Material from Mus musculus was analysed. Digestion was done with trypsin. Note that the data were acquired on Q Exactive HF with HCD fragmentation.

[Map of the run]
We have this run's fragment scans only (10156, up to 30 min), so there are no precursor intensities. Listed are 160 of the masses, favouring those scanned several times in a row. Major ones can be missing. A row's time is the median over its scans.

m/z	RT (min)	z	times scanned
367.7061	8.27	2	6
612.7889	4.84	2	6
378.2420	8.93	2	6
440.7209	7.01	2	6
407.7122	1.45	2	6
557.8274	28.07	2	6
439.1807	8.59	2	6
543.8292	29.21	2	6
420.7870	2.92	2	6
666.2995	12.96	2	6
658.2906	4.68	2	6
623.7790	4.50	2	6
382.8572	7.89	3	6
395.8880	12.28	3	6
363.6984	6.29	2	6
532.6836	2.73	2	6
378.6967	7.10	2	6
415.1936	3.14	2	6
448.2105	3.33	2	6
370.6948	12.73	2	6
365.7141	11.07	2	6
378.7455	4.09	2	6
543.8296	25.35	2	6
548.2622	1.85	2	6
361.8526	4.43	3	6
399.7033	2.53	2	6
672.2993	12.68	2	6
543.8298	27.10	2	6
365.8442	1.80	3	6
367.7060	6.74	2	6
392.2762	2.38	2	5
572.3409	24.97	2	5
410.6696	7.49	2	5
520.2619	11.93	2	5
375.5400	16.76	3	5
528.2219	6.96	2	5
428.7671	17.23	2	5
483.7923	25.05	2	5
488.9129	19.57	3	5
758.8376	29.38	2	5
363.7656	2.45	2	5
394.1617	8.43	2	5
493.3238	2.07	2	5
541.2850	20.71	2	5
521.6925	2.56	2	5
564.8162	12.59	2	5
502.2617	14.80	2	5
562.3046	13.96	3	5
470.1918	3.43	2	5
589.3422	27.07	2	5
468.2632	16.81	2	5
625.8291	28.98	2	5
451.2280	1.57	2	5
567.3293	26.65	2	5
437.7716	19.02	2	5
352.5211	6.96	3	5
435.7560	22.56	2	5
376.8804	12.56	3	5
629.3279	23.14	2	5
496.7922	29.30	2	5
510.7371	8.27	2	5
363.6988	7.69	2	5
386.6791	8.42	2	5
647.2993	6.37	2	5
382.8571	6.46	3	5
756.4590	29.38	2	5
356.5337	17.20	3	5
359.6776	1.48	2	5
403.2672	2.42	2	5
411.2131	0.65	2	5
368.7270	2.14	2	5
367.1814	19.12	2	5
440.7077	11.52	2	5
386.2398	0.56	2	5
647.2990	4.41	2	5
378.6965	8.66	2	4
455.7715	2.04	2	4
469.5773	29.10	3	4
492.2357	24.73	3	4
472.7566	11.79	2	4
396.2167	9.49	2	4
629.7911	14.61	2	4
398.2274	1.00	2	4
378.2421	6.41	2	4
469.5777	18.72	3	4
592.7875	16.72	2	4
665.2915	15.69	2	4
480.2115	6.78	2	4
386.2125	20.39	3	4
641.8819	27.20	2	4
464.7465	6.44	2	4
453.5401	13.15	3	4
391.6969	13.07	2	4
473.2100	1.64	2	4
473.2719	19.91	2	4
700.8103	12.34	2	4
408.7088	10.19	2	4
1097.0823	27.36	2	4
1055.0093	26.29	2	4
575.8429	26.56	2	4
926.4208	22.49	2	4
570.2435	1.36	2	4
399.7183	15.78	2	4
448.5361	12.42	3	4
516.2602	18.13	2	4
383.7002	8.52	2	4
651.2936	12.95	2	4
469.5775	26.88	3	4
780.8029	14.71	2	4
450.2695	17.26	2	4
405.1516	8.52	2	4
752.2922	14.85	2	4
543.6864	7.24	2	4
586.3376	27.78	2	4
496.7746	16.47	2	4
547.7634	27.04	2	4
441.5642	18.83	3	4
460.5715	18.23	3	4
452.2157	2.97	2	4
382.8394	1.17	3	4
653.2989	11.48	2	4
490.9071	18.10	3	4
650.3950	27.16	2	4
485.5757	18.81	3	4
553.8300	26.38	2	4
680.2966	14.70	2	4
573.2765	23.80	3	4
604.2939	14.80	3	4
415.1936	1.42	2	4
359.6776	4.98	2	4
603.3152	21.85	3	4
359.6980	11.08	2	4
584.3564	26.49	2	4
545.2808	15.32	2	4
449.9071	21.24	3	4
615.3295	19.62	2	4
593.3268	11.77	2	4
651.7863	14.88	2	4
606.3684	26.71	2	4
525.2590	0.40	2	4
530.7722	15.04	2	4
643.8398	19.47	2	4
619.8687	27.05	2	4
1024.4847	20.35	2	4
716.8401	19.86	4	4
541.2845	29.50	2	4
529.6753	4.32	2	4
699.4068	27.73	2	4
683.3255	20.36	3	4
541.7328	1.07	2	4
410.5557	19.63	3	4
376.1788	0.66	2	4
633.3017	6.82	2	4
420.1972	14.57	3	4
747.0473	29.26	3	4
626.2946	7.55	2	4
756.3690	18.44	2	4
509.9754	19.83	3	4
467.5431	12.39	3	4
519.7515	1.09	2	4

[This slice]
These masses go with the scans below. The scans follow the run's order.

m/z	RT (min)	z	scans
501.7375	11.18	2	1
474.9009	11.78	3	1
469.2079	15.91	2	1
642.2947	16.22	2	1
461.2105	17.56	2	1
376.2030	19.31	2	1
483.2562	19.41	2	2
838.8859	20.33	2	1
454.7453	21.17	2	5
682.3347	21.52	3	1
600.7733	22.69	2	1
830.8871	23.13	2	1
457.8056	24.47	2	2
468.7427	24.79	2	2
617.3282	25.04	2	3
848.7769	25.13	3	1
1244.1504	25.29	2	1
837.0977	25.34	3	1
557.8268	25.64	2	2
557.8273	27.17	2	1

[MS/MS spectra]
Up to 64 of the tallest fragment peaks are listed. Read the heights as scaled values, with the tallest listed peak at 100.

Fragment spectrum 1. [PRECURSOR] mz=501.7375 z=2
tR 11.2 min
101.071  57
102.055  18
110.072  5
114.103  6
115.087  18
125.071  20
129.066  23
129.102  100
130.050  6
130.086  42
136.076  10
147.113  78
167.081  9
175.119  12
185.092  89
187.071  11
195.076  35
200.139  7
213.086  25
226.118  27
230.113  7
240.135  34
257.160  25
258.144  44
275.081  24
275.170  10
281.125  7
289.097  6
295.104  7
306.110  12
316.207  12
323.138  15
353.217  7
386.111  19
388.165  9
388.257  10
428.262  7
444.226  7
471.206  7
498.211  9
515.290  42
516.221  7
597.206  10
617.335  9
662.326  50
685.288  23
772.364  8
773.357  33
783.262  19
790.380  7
Annotation:
147.113	y(1) +K
275.170	y(2) +Q
388.257	y(3) +L
662.326	y(5) +C[Carbamidomethyl]N
790.380	y(6) +Q
444.226	y(7)(2+) +P
213.086	b(2) +DP
129.102	y(1)-H2O
130.086	y(1)-NH3
257.160	y(2)-H2O
258.144	y(2)-NH3
773.357	y(6)-NH3
195.076	b(2)-H2O
323.138	b(3)-H2O
597.206	b(5)-H2O
185.092	a(2)
226.118	internal PQ
275.081	internal C[Carbamidomethyl]N
289.097	internal QC[Carbamidomethyl]
388.165	internal C[Carbamidomethyl]NL
516.221	internal QC[Carbamidomethyl]NL
101.071	imm. Q
Peptide: DPQC[Carbamidomethyl]NLQK (prob. 99%)

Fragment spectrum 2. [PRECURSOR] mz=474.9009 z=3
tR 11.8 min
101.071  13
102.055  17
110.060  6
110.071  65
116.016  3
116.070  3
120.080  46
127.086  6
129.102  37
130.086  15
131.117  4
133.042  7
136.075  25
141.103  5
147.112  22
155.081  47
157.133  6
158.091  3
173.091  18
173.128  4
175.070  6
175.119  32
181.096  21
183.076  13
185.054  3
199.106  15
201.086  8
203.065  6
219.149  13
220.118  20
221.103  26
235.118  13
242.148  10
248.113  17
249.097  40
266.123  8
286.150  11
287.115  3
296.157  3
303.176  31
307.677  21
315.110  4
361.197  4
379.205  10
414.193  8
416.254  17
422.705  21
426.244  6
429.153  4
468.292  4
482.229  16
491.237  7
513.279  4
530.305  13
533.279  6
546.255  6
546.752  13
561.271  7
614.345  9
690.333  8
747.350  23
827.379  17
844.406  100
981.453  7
Annotation:
175.119	y(1) +R
303.176	y(2) +Q
416.254	y(3) +I
530.305	y(4) +N
690.333	y(5) +C[Carbamidomethyl]
747.350	y(6) +G
844.406	y(7) +P
422.705	y(7)(2+)
981.453	y(8) +H
491.237	y(8)(2+)
201.086	b(2) +EA
158.091	y(1)-NH3
286.150	y(2)-NH3
513.279	y(4)-NH3
827.379	y(7)-NH3
414.193	y(7)-NH3(2+)
546.752	y(9)-NH3(2+)
183.076	b(2)-H2O
296.157	b(3)-H2O
561.271	b(5)-H2O
102.055	a(1)
173.091	a(2)
127.086	internal PG-CO
155.081	internal PG
235.118	internal HP
242.148	internal LQ
266.123	internal QH
315.110	internal PGC[Carbamidomethyl]
379.205	internal LQH
429.153	internal PGC[Carbamidomethyl]N
101.071	imm. Q
110.071	imm. H
133.042	imm. C(cam)
Peptide: EALQHPGC[Carbamidomethyl]NIQR (prob. 99%)

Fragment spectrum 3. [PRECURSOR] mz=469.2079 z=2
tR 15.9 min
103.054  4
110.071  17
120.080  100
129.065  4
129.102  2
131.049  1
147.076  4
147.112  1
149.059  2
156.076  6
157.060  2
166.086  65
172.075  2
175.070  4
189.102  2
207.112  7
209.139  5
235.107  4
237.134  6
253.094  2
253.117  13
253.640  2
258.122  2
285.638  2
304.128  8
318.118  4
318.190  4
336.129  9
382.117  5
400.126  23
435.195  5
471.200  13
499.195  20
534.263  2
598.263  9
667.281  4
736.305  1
Annotation:
166.086	y(1) +F
253.117	y(2) +S
400.126	b(3) +M[Oxidation]DH
499.195	b(4) +V
598.263	b(5) +V
235.107	y(2)-H2O
336.129	b(3)-CH4SO
382.117	b(3)-H2O
435.195	b(4)-CH4SO
534.263	b(5)-CH4SO
667.281	b(6)-H2O
471.200	a(4)
147.076	internal SS-CO
157.060	internal SS-H2O
175.070	internal SS
209.139	internal HV-CO
237.134	internal HV
253.094	internal DH
110.071	imm. H
120.080	imm. F
Peptide: M[Oxidation]DHVVSSF (prob. 98%)

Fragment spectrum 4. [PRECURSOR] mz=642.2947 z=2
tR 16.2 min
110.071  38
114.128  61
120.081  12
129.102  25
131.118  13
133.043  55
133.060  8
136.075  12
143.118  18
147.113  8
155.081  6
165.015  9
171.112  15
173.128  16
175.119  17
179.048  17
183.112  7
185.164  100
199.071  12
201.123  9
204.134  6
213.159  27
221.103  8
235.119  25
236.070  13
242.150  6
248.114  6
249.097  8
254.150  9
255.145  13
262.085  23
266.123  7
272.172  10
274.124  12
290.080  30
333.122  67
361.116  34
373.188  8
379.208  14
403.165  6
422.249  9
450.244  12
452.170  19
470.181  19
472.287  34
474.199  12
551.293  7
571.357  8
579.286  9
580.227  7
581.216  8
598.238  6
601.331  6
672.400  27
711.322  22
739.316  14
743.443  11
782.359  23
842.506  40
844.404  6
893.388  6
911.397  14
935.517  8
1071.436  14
Annotation:
179.048	y(1) +C[Carbamidomethyl]
236.070	y(2) +G
333.122	y(3) +P
470.181	y(4) +H
598.238	y(5) +Q
711.322	y(6) +L
782.359	y(7) +A
911.397	y(8) +E
1071.436	y(9) +C[Carbamidomethyl]
213.159	b(2) +VL
373.188	b(3) +C[Carbamidomethyl]
452.170	y(4)-H2O
581.216	y(5)-NH3
893.388	y(8)-H2O
185.164	a(2)
361.116	internal C[Carbamidomethyl]EA
379.208	internal LQH
403.165	internal LC[Carbamidomethyl]E
450.244	internal ALQH
474.199	internal LC[Carbamidomethyl]EA
110.071	imm. H
133.043	imm. C(cam)
Peptide: VLC[Carbamidomethyl]EALQHPGC[Carbamidomethyl] (prob. 99%)

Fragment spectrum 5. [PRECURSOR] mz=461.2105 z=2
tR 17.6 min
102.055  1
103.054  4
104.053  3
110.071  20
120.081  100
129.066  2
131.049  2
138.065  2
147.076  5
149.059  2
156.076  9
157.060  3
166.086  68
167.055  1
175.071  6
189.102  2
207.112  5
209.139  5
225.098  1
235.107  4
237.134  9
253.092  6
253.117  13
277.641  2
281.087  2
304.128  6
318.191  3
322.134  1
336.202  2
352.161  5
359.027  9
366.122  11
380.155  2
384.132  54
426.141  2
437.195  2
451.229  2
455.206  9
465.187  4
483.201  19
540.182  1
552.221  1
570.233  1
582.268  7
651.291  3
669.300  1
Against scan 3, the neutral mass is about 15.99 Da lighter. Shared peaks include that scan's y(1) and y(2). Shifted by that mass: that scan's b(3) to 384.132, b(4) to 483.201, b(5) to 582.268.
Annotation:
166.086	y(1) +F
253.117	y(2) +S
384.132	b(3) +MDH
483.201	b(4) +V
582.268	b(5) +V
669.300	b(6) +S
235.107	y(2)-H2O
366.122	b(3)-H2O
465.187	b(4)-H2O
651.291	b(6)-H2O
455.206	a(4)
147.076	internal SS-CO
157.060	internal SS-H2O
175.071	internal SS
209.139	internal HV-CO
225.098	internal DH-CO
237.134	internal HV
253.092	internal DH
336.202	internal HVV
352.161	internal DHV
451.229	internal DHVV
104.053	imm. M
110.071	imm. H
120.081	imm. F
Peptide: MDHVVSSF (prob. 98%)

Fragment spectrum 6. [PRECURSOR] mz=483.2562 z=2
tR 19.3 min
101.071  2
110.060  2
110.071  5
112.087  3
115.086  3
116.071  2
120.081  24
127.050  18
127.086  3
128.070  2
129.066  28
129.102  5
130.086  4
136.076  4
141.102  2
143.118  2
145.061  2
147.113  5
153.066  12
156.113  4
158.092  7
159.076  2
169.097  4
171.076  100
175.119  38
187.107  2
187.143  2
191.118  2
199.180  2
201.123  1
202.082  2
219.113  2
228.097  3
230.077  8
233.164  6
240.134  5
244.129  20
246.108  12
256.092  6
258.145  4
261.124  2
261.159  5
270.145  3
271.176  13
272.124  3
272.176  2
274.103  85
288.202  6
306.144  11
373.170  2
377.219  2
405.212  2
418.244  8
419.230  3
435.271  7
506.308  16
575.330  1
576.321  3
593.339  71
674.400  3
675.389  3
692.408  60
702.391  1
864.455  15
Annotation:
175.119	y(1) +R
288.202	y(2) +L
435.271	y(3) +F
506.308	y(4) +A
593.339	y(5) +S
692.408	y(6) +V
864.455	y(7) +D[Carbamidomethyl]
274.103	b(2) +TD[Carbamidomethyl]
373.170	b(3) +V
158.092	y(1)-NH3
271.176	y(2)-NH3
418.244	y(3)-NH3
575.330	y(5)-H2O
674.400	y(6)-H2O
256.092	b(2)-H2O
246.108	a(2)
159.076	internal SA
169.097	internal VS-H2O
187.107	internal VS
191.118	internal AF-CO
219.113	internal AF
233.164	internal FL-CO
240.134	internal VSA-H2O
244.129	internal D[Carbamidomethyl]V-CO
258.145	internal VSA
261.159	internal FL
272.124	internal D[Carbamidomethyl]V
306.144	internal SAF
405.212	internal VSAF
419.230	internal SAFL
112.087	imm. R-NH3
120.081	imm. F
Peptide: TD[Carbamidomethyl]VSAFLR (prob. 90%)

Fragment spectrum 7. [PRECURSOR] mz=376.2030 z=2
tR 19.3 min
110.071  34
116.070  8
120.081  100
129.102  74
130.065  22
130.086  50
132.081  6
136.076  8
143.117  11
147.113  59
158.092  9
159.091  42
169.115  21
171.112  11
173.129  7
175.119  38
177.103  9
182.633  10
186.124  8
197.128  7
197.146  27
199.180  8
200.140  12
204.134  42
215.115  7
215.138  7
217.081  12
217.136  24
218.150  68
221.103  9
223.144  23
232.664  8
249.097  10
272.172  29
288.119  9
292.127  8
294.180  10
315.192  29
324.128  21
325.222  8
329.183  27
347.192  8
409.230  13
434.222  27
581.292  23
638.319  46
Annotation:
147.113	y(1) +K
218.150	y(2) +A
347.192	y(3) +E
434.222	y(4) +S
581.292	y(5) +F
638.319	y(6) +G
171.112	b(2) +LG
129.102	y(1)-H2O
130.086	y(1)-NH3
200.140	y(2)-H2O
329.183	y(3)-H2O
143.117	a(2)
217.081	internal SE
288.119	internal SEA
292.127	internal GFS
120.081	imm. F
Peptide: LGFSEAK (prob. 99%)

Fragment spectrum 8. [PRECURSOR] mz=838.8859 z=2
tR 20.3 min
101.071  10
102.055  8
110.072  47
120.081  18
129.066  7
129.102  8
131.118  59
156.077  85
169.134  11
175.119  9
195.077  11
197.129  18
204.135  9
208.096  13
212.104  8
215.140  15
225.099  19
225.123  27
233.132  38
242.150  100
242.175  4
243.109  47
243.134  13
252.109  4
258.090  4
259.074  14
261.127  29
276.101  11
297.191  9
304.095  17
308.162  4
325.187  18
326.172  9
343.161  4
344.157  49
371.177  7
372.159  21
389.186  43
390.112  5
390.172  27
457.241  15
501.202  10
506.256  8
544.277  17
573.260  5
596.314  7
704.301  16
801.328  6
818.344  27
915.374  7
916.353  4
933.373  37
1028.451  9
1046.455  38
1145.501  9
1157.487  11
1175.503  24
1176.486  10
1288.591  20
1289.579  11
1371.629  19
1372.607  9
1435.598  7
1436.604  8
Annotation:
156.077	y(1) +H
243.109	y(2) +S
344.157	y(3) +T
457.241	y(4) +L
544.277	y(5) +S
704.301	y(6) +C[Carbamidomethyl]
818.344	y(7) +N
933.373	y(8) +D
1046.455	y(9) +L
1175.503	y(10) +E
1288.591	y(11) +L
242.150	b(2) +LQ
389.186	b(3) +M[Oxidation]
225.099	y(2)-H2O
801.328	y(7)-NH3
915.374	y(8)-H2O
916.353	y(8)-NH3
1028.451	y(9)-H2O
1157.487	y(10)-H2O
1371.629	y(12)-CH4SO
225.123	b(2)-NH3
325.187	b(3)-CH4SO
371.177	b(3)-H2O
372.159	b(3)-NH3
197.129	internal LT-H2O
215.140	internal LT
233.132	internal M[Oxidation]L-CO
243.134	internal LE
261.127	internal M[Oxidation]L
276.101	internal QM[Oxidation]
343.161	internal LDN
390.172	internal M[Oxidation]LE
101.071	imm. Q
102.055	imm. E
110.072	imm. H
Peptide: LQM[Oxidation]LELDNC[Carbamidomethyl]SLTSH (prob. 99%)

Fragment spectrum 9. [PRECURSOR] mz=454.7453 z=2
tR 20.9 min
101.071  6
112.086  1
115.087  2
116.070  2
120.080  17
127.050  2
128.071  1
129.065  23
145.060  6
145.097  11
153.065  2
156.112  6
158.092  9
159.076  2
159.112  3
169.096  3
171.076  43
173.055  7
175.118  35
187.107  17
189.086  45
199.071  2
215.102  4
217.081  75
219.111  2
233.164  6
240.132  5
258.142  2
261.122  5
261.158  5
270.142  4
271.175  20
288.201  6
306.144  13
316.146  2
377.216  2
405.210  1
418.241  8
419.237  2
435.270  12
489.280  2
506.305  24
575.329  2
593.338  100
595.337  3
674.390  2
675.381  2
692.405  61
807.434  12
Against scan 6, this peptide measures about 57.02 Da lighter. The peaks in common include scan 6's y(1), y(2), y(3), y(4), y(5) and y(6). Moved by the same mass: that scan's b(2) to 217.081, b(3) to 316.146, y(7) to 807.434.
Annotation:
175.118	y(1) +R
288.201	y(2) +L
435.270	y(3) +F
506.305	y(4) +A
593.338	y(5) +S
692.405	y(6) +V
807.434	y(7) +D
217.081	b(2) +TD
316.146	b(3) +V
158.092	y(1)-NH3
271.175	y(2)-NH3
418.241	y(3)-NH3
489.280	y(4)-NH3
575.329	y(5)-H2O
674.390	y(6)-H2O
675.381	y(6)-NH3
199.071	b(2)-H2O
189.086	a(2)
159.076	internal SA
159.112	internal VS-CO
169.096	internal VS-H2O
187.107	internal VS
215.102	internal DV
219.111	internal AF
233.164	internal FL-CO
240.132	internal VSA-H2O
258.142	internal VSA
261.158	internal FL
306.144	internal SAF
405.210	internal VSAF
112.086	imm. R-NH3
120.080	imm. F
Peptide: TDVSAFLR (prob. 99%)

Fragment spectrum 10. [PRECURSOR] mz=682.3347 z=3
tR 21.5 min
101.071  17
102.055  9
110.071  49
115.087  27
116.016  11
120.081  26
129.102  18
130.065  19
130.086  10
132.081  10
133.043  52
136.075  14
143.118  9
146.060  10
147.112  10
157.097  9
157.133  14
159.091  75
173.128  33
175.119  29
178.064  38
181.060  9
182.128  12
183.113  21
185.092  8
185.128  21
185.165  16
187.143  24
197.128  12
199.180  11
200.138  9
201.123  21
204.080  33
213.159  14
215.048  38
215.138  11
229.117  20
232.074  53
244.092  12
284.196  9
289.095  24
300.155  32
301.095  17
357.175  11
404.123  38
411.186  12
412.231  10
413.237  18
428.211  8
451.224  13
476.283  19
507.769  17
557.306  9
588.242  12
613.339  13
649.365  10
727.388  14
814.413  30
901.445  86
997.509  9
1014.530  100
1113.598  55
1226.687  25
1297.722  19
Annotation:
175.119	y(1) +R
476.283	y(4) +SLT
613.339	y(5) +H
727.388	y(6) +N
814.413	y(7) +S
901.445	y(8) +S
451.224	y(8)(2+)
1014.530	y(9) +L
507.769	y(9)(2+)
1113.598	y(10) +V
557.306	y(10)(2+)
1226.687	y(11) +L
1297.722	y(12) +A
649.365	y(12)(2+)
232.074	b(2) +AC[Carbamidomethyl]
997.509	y(9)-NH3
204.080	a(2)
157.133	internal LA-CO
173.128	internal LS-CO
183.113	internal LS-H2O
185.128	internal LA
185.165	internal LV-CO
187.143	internal LT-CO
197.128	internal LT-H2O
201.123	internal LS
213.159	internal LV
215.138	internal LT
229.117	internal DL
244.092	internal QD
284.196	internal ALV
289.095	internal C[Carbamidomethyl]Q
300.155	internal DLA
357.175	internal QDL
404.123	internal C[Carbamidomethyl]QD
413.237	internal DLAL
428.211	internal QDLA
101.071	imm. Q
110.071	imm. H
133.043	imm. C(cam)
Peptide: AC[Carbamidomethyl]C[Carbamidomethyl]QDLALVLSSNHSLTR (prob. 99%)

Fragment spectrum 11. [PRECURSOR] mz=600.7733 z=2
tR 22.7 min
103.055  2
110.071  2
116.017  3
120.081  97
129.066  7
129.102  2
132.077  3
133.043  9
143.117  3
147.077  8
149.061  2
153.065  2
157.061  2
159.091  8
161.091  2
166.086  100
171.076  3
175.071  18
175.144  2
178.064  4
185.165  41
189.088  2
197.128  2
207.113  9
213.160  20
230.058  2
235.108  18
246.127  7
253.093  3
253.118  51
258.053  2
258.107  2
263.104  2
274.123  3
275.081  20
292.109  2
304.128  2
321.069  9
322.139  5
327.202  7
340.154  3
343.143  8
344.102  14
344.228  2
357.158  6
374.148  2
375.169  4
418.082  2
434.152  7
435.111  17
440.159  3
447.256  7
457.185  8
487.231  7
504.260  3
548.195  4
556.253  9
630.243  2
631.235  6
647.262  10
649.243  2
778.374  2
Annotation:
166.086	y(1) +F
253.118	y(2) +S
340.154	y(3) +S
213.160	b(2) +LV
327.202	b(3) +N
487.231	b(4) +C[Carbamidomethyl]
647.262	b(5) +C[Carbamidomethyl]
235.108	y(2)-H2O
322.139	y(3)-H2O
630.243	b(5)-NH3
185.165	a(2)
147.077	internal SS-CO
157.061	internal SS-H2O
161.091	internal TS-CO
171.076	internal TS-H2O
175.071	internal SS
189.088	internal TS
246.127	internal C[Carbamidomethyl]L-CO
274.123	internal C[Carbamidomethyl]L
275.081	internal NC[Carbamidomethyl]
321.069	internal C[Carbamidomethyl]C[Carbamidomethyl]
357.158	internal C[Carbamidomethyl]LT-H2O
374.148	internal VNC[Carbamidomethyl]
375.169	internal C[Carbamidomethyl]LT
434.152	internal C[Carbamidomethyl]C[Carbamidomethyl]L
435.111	internal NC[Carbamidomethyl]C[Carbamidomethyl]
548.195	internal NC[Carbamidomethyl]C[Carbamidomethyl]L
120.081	imm. F
133.043	imm. C(cam)
Peptide: LVNC[Carbamidomethyl]C[Carbamidomethyl]LTSSF (prob. 99%)

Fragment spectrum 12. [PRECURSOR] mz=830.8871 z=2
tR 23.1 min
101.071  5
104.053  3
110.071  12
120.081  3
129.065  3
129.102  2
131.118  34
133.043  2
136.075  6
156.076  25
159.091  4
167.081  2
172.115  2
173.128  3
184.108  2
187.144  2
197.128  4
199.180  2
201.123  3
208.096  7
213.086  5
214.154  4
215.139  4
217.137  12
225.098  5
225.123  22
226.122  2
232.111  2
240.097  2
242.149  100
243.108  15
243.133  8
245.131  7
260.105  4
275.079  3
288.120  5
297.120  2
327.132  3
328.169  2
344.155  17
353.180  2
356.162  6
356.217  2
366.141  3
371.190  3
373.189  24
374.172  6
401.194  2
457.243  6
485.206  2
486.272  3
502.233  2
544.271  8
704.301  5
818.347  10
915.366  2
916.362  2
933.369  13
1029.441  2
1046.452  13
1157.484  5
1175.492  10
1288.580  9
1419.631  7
Relative to scan 8, this peptide measures about 16.00 Da lighter. The peaks in common include that scan's y(4), y(5), y(6), y(7), y(8), y(9), y(10) and y(11). Shifted by that mass: scan 8's b(3) to 373.189.
Annotation:
156.076	y(1) +H
243.108	y(2) +S
344.155	y(3) +T
457.243	y(4) +L
544.271	y(5) +S
704.301	y(6) +C[Carbamidomethyl]
818.347	y(7) +N
933.369	y(8) +D
1046.452	y(9) +L
1175.492	y(10) +E
1288.580	y(11) +L
1419.631	y(12) +M
242.149	b(2) +LQ
373.189	b(3) +M
486.272	b(4) +L
225.098	y(2)-H2O
915.366	y(8)-H2O
1157.484	y(10)-H2O
225.123	b(2)-NH3
356.162	b(3)-NH3
214.154	a(2)
173.128	internal SL-CO
187.144	internal LT-CO
197.128	internal LT-H2O
201.123	internal SL
215.139	internal LT
217.137	internal ML-CO
232.111	internal QM-CO
243.133	internal LE
245.131	internal ML
260.105	internal QM
275.079	internal NC[Carbamidomethyl]
356.217	internal LEL
374.172	internal MLE
502.233	internal QMLE
101.071	imm. Q
104.053	imm. M
110.071	imm. H
133.043	imm. C(cam)
916.362	y(8)-H2O+i
Peptide: LQMLELDNC[Carbamidomethyl]SLTSH (prob. 99%)

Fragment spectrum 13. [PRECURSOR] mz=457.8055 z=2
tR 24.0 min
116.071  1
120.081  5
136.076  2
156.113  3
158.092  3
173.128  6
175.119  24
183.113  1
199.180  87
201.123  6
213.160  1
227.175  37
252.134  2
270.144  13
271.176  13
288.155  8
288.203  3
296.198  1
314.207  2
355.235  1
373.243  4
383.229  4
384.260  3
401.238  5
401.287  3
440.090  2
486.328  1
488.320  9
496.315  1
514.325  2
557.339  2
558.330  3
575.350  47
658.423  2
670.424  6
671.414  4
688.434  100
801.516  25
Annotation:
175.119	y(1) +R
288.203	y(2) +I
401.287	y(3) +L
488.320	y(4) +S
575.350	y(5) +S
688.434	y(6) +L
801.516	y(7) +L
227.175	b(2) +IL
514.325	b(5) +LSS
158.092	y(1)-NH3
271.176	y(2)-NH3
384.260	y(3)-NH3
557.339	y(5)-H2O
558.330	y(5)-NH3
670.424	y(6)-H2O
671.414	y(6)-NH3
496.315	b(5)-H2O
199.180	a(2)
486.328	a(5)
173.128	internal LS-CO
183.113	internal LS-H2O
201.123	internal LS
270.144	internal LSS-H2O
288.155	internal LSS
296.198	internal LLS-H2O
314.207	internal LLS
401.238	internal LLSS
Peptide: ILLSSLIR (prob. 98%)

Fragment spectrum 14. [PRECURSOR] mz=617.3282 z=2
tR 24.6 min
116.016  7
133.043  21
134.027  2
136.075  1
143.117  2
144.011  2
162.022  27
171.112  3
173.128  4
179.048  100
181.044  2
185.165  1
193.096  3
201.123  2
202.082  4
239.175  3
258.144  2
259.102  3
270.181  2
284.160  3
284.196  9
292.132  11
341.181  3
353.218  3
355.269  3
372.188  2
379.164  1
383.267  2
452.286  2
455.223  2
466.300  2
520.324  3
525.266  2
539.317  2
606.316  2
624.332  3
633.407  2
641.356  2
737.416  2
Annotation:
179.048	y(1) +C[Carbamidomethyl]
292.132	y(2) +I
379.164	y(3) +S
171.112	b(2) +LG
284.196	b(3) +L
383.267	b(4) +V
641.356	b(7) +NSG
624.332	b(7)-NH3
737.416	b(8)-NH3
143.117	a(2)
355.269	a(4)
173.128	internal SI-CO
201.123	internal SI
202.082	internal NS
258.144	internal SGL
259.102	internal NSG
270.181	internal GLV
372.188	internal NSGL
133.043	imm. C(cam)
Peptide: LGLVNSGLTSIC[Carbamidomethyl] (prob. 98%)

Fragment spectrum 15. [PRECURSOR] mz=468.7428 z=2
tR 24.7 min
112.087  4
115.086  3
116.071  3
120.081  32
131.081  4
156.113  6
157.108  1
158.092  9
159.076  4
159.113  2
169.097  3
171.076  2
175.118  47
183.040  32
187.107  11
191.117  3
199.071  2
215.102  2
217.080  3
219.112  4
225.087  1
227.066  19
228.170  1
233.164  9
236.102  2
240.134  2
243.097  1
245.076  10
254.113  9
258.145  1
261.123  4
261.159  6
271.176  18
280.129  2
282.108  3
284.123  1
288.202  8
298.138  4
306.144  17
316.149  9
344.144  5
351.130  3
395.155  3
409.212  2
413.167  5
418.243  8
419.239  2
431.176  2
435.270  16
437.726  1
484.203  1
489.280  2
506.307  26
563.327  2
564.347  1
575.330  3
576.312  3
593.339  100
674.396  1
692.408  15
Relative to scan 9, this peptide measures about 28.00 Da heavier. The peaks in common include that scan's y(1), y(2), y(3), y(4), y(5) and y(6). Moved by the same mass: that scan's b(2) to 245.076, b(3) to 344.144.
Annotation:
175.118	y(1) +R
288.202	y(2) +L
435.270	y(3) +F
506.307	y(4) +A
593.339	y(5) +S
692.408	y(6) +V
245.076	b(2) +[Formyl]-TD
344.144	b(3) +V
431.176	b(4) +S
157.108	y(1)-H2O
158.092	y(1)-NH3
271.176	y(2)-NH3
418.243	y(3)-NH3
489.280	y(4)-NH3
575.330	y(5)-H2O
576.312	y(5)-NH3
674.396	y(6)-H2O
227.066	b(2)-H2O
413.167	b(4)-H2O
484.203	b(5)-H2O
217.080	a(2)
316.149	a(3)
131.081	internal SA-CO
159.076	internal SA
159.113	internal VS-CO
169.097	internal VS-H2O
187.107	internal VS
191.117	internal AF-CO
215.102	internal DV
219.112	internal AF
233.164	internal FL-CO
240.134	internal VSA-H2O
258.145	internal VSA
261.159	internal FL
306.144	internal SAF
112.087	imm. R-NH3
120.081	imm. F
Peptide: [Formyl]-TDVSAFLR (prob. 90%)

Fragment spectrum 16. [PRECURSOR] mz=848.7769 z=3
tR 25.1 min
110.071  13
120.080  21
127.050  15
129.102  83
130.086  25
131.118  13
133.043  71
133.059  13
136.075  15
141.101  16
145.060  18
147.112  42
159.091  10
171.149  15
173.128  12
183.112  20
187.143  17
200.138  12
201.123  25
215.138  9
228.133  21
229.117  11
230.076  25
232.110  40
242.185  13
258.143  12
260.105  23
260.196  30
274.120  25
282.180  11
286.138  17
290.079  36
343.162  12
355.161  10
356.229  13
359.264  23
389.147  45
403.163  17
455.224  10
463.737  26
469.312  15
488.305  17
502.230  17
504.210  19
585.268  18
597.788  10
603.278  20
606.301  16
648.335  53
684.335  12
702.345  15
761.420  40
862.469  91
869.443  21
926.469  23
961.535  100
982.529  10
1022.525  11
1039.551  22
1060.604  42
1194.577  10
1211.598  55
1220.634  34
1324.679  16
Annotation:
147.112	y(1) +K
260.196	y(2) +L
359.264	y(3) +V
488.305	y(4) +E
648.335	y(5) +C[Carbamidomethyl]
761.420	y(6) +L
862.469	y(7) +T
961.535	y(8) +V
1060.604	y(9) +V
1220.634	y(10) +C[Carbamidomethyl]
242.185	b(2) +KL
356.229	b(3) +N
469.312	b(4) +L
869.443	b(8)
982.529	b(9) +L
1039.551	b(10) +G
1211.598	b(11) +D[Carbamidomethyl]
606.301	b(11)(2+)
1324.679	b(12) +L
129.102	y(1)-H2O
130.086	y(1)-NH3
1022.525	b(10)-NH3
1194.577	b(11)-NH3
597.788	b(11)-NH3(2+)
173.128	internal VT-CO
183.112	internal VT-H2O
187.143	internal TL-CO
200.138	internal LN-CO
201.123	internal VT
215.138	internal TL
228.133	internal LN
229.117	internal DL
230.076	internal ND
232.110	internal C[Carbamidomethyl]V-CO
258.143	internal D[Carbamidomethyl]L-CO
260.105	internal C[Carbamidomethyl]V
274.120	internal LC[Carbamidomethyl]
286.138	internal D[Carbamidomethyl]L
290.079	internal C[Carbamidomethyl]E
343.162	internal NDL
389.147	internal C[Carbamidomethyl]EV
403.163	internal LC[Carbamidomethyl]E
502.230	internal LC[Carbamidomethyl]EV
504.210	internal TLC[Carbamidomethyl]E
133.043	imm. C(cam)
Peptide: KLNLGNNDLGD[Carbamidomethyl]LC[Carbamidomethyl]VVTLC[Carbamidomethyl]EVLK (prob. 35%) / KLNLGNND[Carbamidomethyl]LGDLC[Carbamidomethyl]VVTLC[Carbamidomethyl]EVLK (prob. 35%) / something unlisted (prob. 30%)
The site of the modification is ambiguous.

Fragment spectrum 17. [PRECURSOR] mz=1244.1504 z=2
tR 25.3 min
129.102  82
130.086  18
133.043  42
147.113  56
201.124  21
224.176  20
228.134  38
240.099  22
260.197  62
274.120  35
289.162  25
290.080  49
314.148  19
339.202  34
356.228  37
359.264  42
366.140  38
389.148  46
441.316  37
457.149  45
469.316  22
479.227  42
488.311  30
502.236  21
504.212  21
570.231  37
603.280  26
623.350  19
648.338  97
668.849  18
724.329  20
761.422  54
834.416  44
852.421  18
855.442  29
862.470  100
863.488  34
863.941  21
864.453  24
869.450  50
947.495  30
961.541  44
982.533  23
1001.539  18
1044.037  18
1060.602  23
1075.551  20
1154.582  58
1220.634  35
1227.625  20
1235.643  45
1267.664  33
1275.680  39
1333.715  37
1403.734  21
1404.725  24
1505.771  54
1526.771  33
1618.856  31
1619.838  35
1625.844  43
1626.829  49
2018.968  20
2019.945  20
Annotation:
147.113	y(1) +K
260.197	y(2) +L
359.264	y(3) +V
488.311	y(4) +E
648.338	y(5) +C[Carbamidomethyl]
761.422	y(6) +L
862.470	y(7) +T
961.541	y(8) +V
1060.602	y(9) +V
1220.634	y(10) +C[Carbamidomethyl]
1333.715	y(11) +L
1505.771	y(13) +GD
1618.856	y(14) +L
2018.968	y(18)
356.228	b(3) +KLN
469.316	b(4) +L
869.450	b(8)
982.533	b(9) +L
1154.582	b(11) +GD
1267.664	b(12) +L
1526.771	b(14) +C[Carbamidomethyl]V
1625.844	b(15) +V
863.941	b(16)(2+) +T
129.102	y(1)-H2O
130.086	y(1)-NH3
224.176	b(2)-H2O
339.202	b(3)-NH3
623.350	b(6)-NH3
852.421	b(8)-NH3
855.442	b(16)-NH3(2+)
441.316	a(4)
1235.643	parent-NH3(2+)
201.124	internal VT
228.134	internal LN
274.120	internal LC[Carbamidomethyl]
290.080	internal C[Carbamidomethyl]E
389.148	internal DLC[Carbamidomethyl]
502.236	internal LC[Carbamidomethyl]EV
504.212	internal TLC[Carbamidomethyl]E
133.043	imm. C(cam)
Peptide: KLNLGNNDLGDLC[Carbamidomethyl]VVTLC[Carbamidomethyl]EVLK (prob. 99%)

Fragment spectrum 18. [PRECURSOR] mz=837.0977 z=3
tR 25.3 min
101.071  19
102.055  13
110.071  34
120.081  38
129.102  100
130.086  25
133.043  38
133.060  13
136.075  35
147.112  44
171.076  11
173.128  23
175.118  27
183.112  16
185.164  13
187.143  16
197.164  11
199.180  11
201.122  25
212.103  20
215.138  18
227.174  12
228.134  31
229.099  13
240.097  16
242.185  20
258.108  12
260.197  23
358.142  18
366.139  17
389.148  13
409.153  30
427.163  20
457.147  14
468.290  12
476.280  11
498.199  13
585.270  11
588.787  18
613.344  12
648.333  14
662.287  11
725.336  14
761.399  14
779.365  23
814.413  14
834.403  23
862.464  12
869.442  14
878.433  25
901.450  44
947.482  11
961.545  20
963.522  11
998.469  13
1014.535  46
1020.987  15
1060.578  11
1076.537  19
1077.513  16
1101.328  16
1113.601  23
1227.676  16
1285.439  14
Compared with scan 17, this peptide measures about 21.99 Da heavier. The peaks in common include that scan's b(8), y(1), y(2), y(5), y(7) and y(8).
Annotation:
147.112	y(1) +K
260.197	y(2) +L
648.333	y(5) +C[Carbamidomethyl]EV
862.464	y(7) +TL
961.545	y(8) +V
878.433	y(15)(2+)
1020.987	y(18)(2+) +GNN
1077.513	y(19)(2+) +L
242.185	b(2) +KL
869.442	b(8)
588.787	b(11)(2+) +LGD[Cation:Na]
725.336	b(13)(2+) +LC[Carbamidomethyl]
129.102	y(1)-H2O
130.086	y(1)-NH3
102.055	imm. E
133.043	imm. C(cam)
Peptide: KLNLGNNDLGDLC[Carbamidomethyl]VVTLC[Carbamidomethyl]EVLK plus a sodium ion in place of a proton (+21.982 Da), site not determined (prob. 90%)

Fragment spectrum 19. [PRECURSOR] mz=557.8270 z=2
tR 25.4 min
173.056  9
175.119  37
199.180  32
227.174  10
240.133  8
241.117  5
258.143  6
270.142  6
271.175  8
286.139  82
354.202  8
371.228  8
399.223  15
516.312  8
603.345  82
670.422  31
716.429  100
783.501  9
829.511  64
Annotation:
175.119	y(1) +R
516.312	y(4) +S[Formyl]LI
603.345	y(5) +S
716.429	y(6) +L
829.511	y(7) +L
173.056	b(2) +GD
286.139	b(3) +I
399.223	b(4) +L
271.175	y(2)-NH3
258.143	a(3)
371.228	a(4)
199.180	internal IL-CO
227.174	internal IL
Peptide: GDILLSS[Formyl]LIR (prob. 80%) / GDILLS[Formyl]SLIR (prob. 5%) / something unlisted (prob. 15%)
The site of the modification is ambiguous.

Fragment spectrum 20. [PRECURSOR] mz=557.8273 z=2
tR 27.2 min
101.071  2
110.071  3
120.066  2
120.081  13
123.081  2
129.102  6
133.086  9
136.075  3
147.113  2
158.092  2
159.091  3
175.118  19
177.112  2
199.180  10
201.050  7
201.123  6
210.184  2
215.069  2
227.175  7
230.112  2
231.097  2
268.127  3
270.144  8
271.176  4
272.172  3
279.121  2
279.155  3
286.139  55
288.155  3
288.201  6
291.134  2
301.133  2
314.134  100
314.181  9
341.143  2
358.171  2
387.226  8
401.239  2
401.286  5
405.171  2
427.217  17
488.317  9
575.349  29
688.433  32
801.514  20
Relative to scan 13, this peptide measures about 200.04 Da heavier. The peaks in common include that scan's y(1), y(2), y(3), y(4), y(5), y(6) and y(7). Shifted by that mass: scan 13's b(2) to 427.217 (b(4) here).
Annotation:
175.118	y(1) +R
288.201	y(2) +I
401.286	y(3) +L
488.317	y(4) +S
575.349	y(5) +S
688.433	y(6) +L
801.514	y(7) +L
201.050	b(2) +[Formyl]-GD
314.134	b(3) +I
427.217	b(4) +L
158.092	y(1)-NH3
271.176	y(2)-NH3
286.139	a(3)
199.180	internal IL-CO
201.123	internal LS
227.175	internal IL
270.144	internal LSS-H2O
288.155	internal LSS
401.239	internal LLSS
Peptide: [Formyl]-GDILLSSLIR (prob. 90%)

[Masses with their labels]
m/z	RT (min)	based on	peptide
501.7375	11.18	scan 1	DPQC[Carbamidomethyl]NLQK
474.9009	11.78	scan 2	EALQHPGC[Carbamidomethyl]NIQR
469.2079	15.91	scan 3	M[Oxidation]DHVVSSF
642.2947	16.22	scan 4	VLC[Carbamidomethyl]EALQHPGC[Carbamidomethyl]
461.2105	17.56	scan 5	MDHVVSSF
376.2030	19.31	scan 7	LGFSEAK
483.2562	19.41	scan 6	TD[Carbamidomethyl]VSAFLR
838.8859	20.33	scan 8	LQM[Oxidation]LELDNC[Carbamidomethyl]SLTSH
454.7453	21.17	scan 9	TDVSAFLR
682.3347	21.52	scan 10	AC[Carbamidomethyl]C[Carbamidomethyl]QDLALVLSSNHSLTR
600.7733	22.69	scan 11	LVNC[Carbamidomethyl]C[Carbamidomethyl]LTSSF
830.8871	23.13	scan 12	LQMLELDNC[Carbamidomethyl]SLTSH
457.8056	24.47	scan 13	ILLSSLIR
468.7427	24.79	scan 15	[Formyl]-TDVSAFLR
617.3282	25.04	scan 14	LGLVNSGLTSIC[Carbamidomethyl]
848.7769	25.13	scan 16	KLNLGNNDLGD[Carbamidomethyl]LC[Carbamidomethyl]VVTLC[Carbamidomethyl]EVLK (only a guess)
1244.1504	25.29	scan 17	KLNLGNNDLGDLC[Carbamidomethyl]VVTLC[Carbamidomethyl]EVLK
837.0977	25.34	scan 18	KLNLGNNDLGDLC[Carbamidomethyl]VVTLC[Carbamidomethyl]EVLK + a sodium ion in place of a proton (+21.982 Da) (site open)
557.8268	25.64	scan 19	GDILLSS[Formyl]LIR (site uncertain)
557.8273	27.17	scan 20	[Formyl]-GDILLSSLIR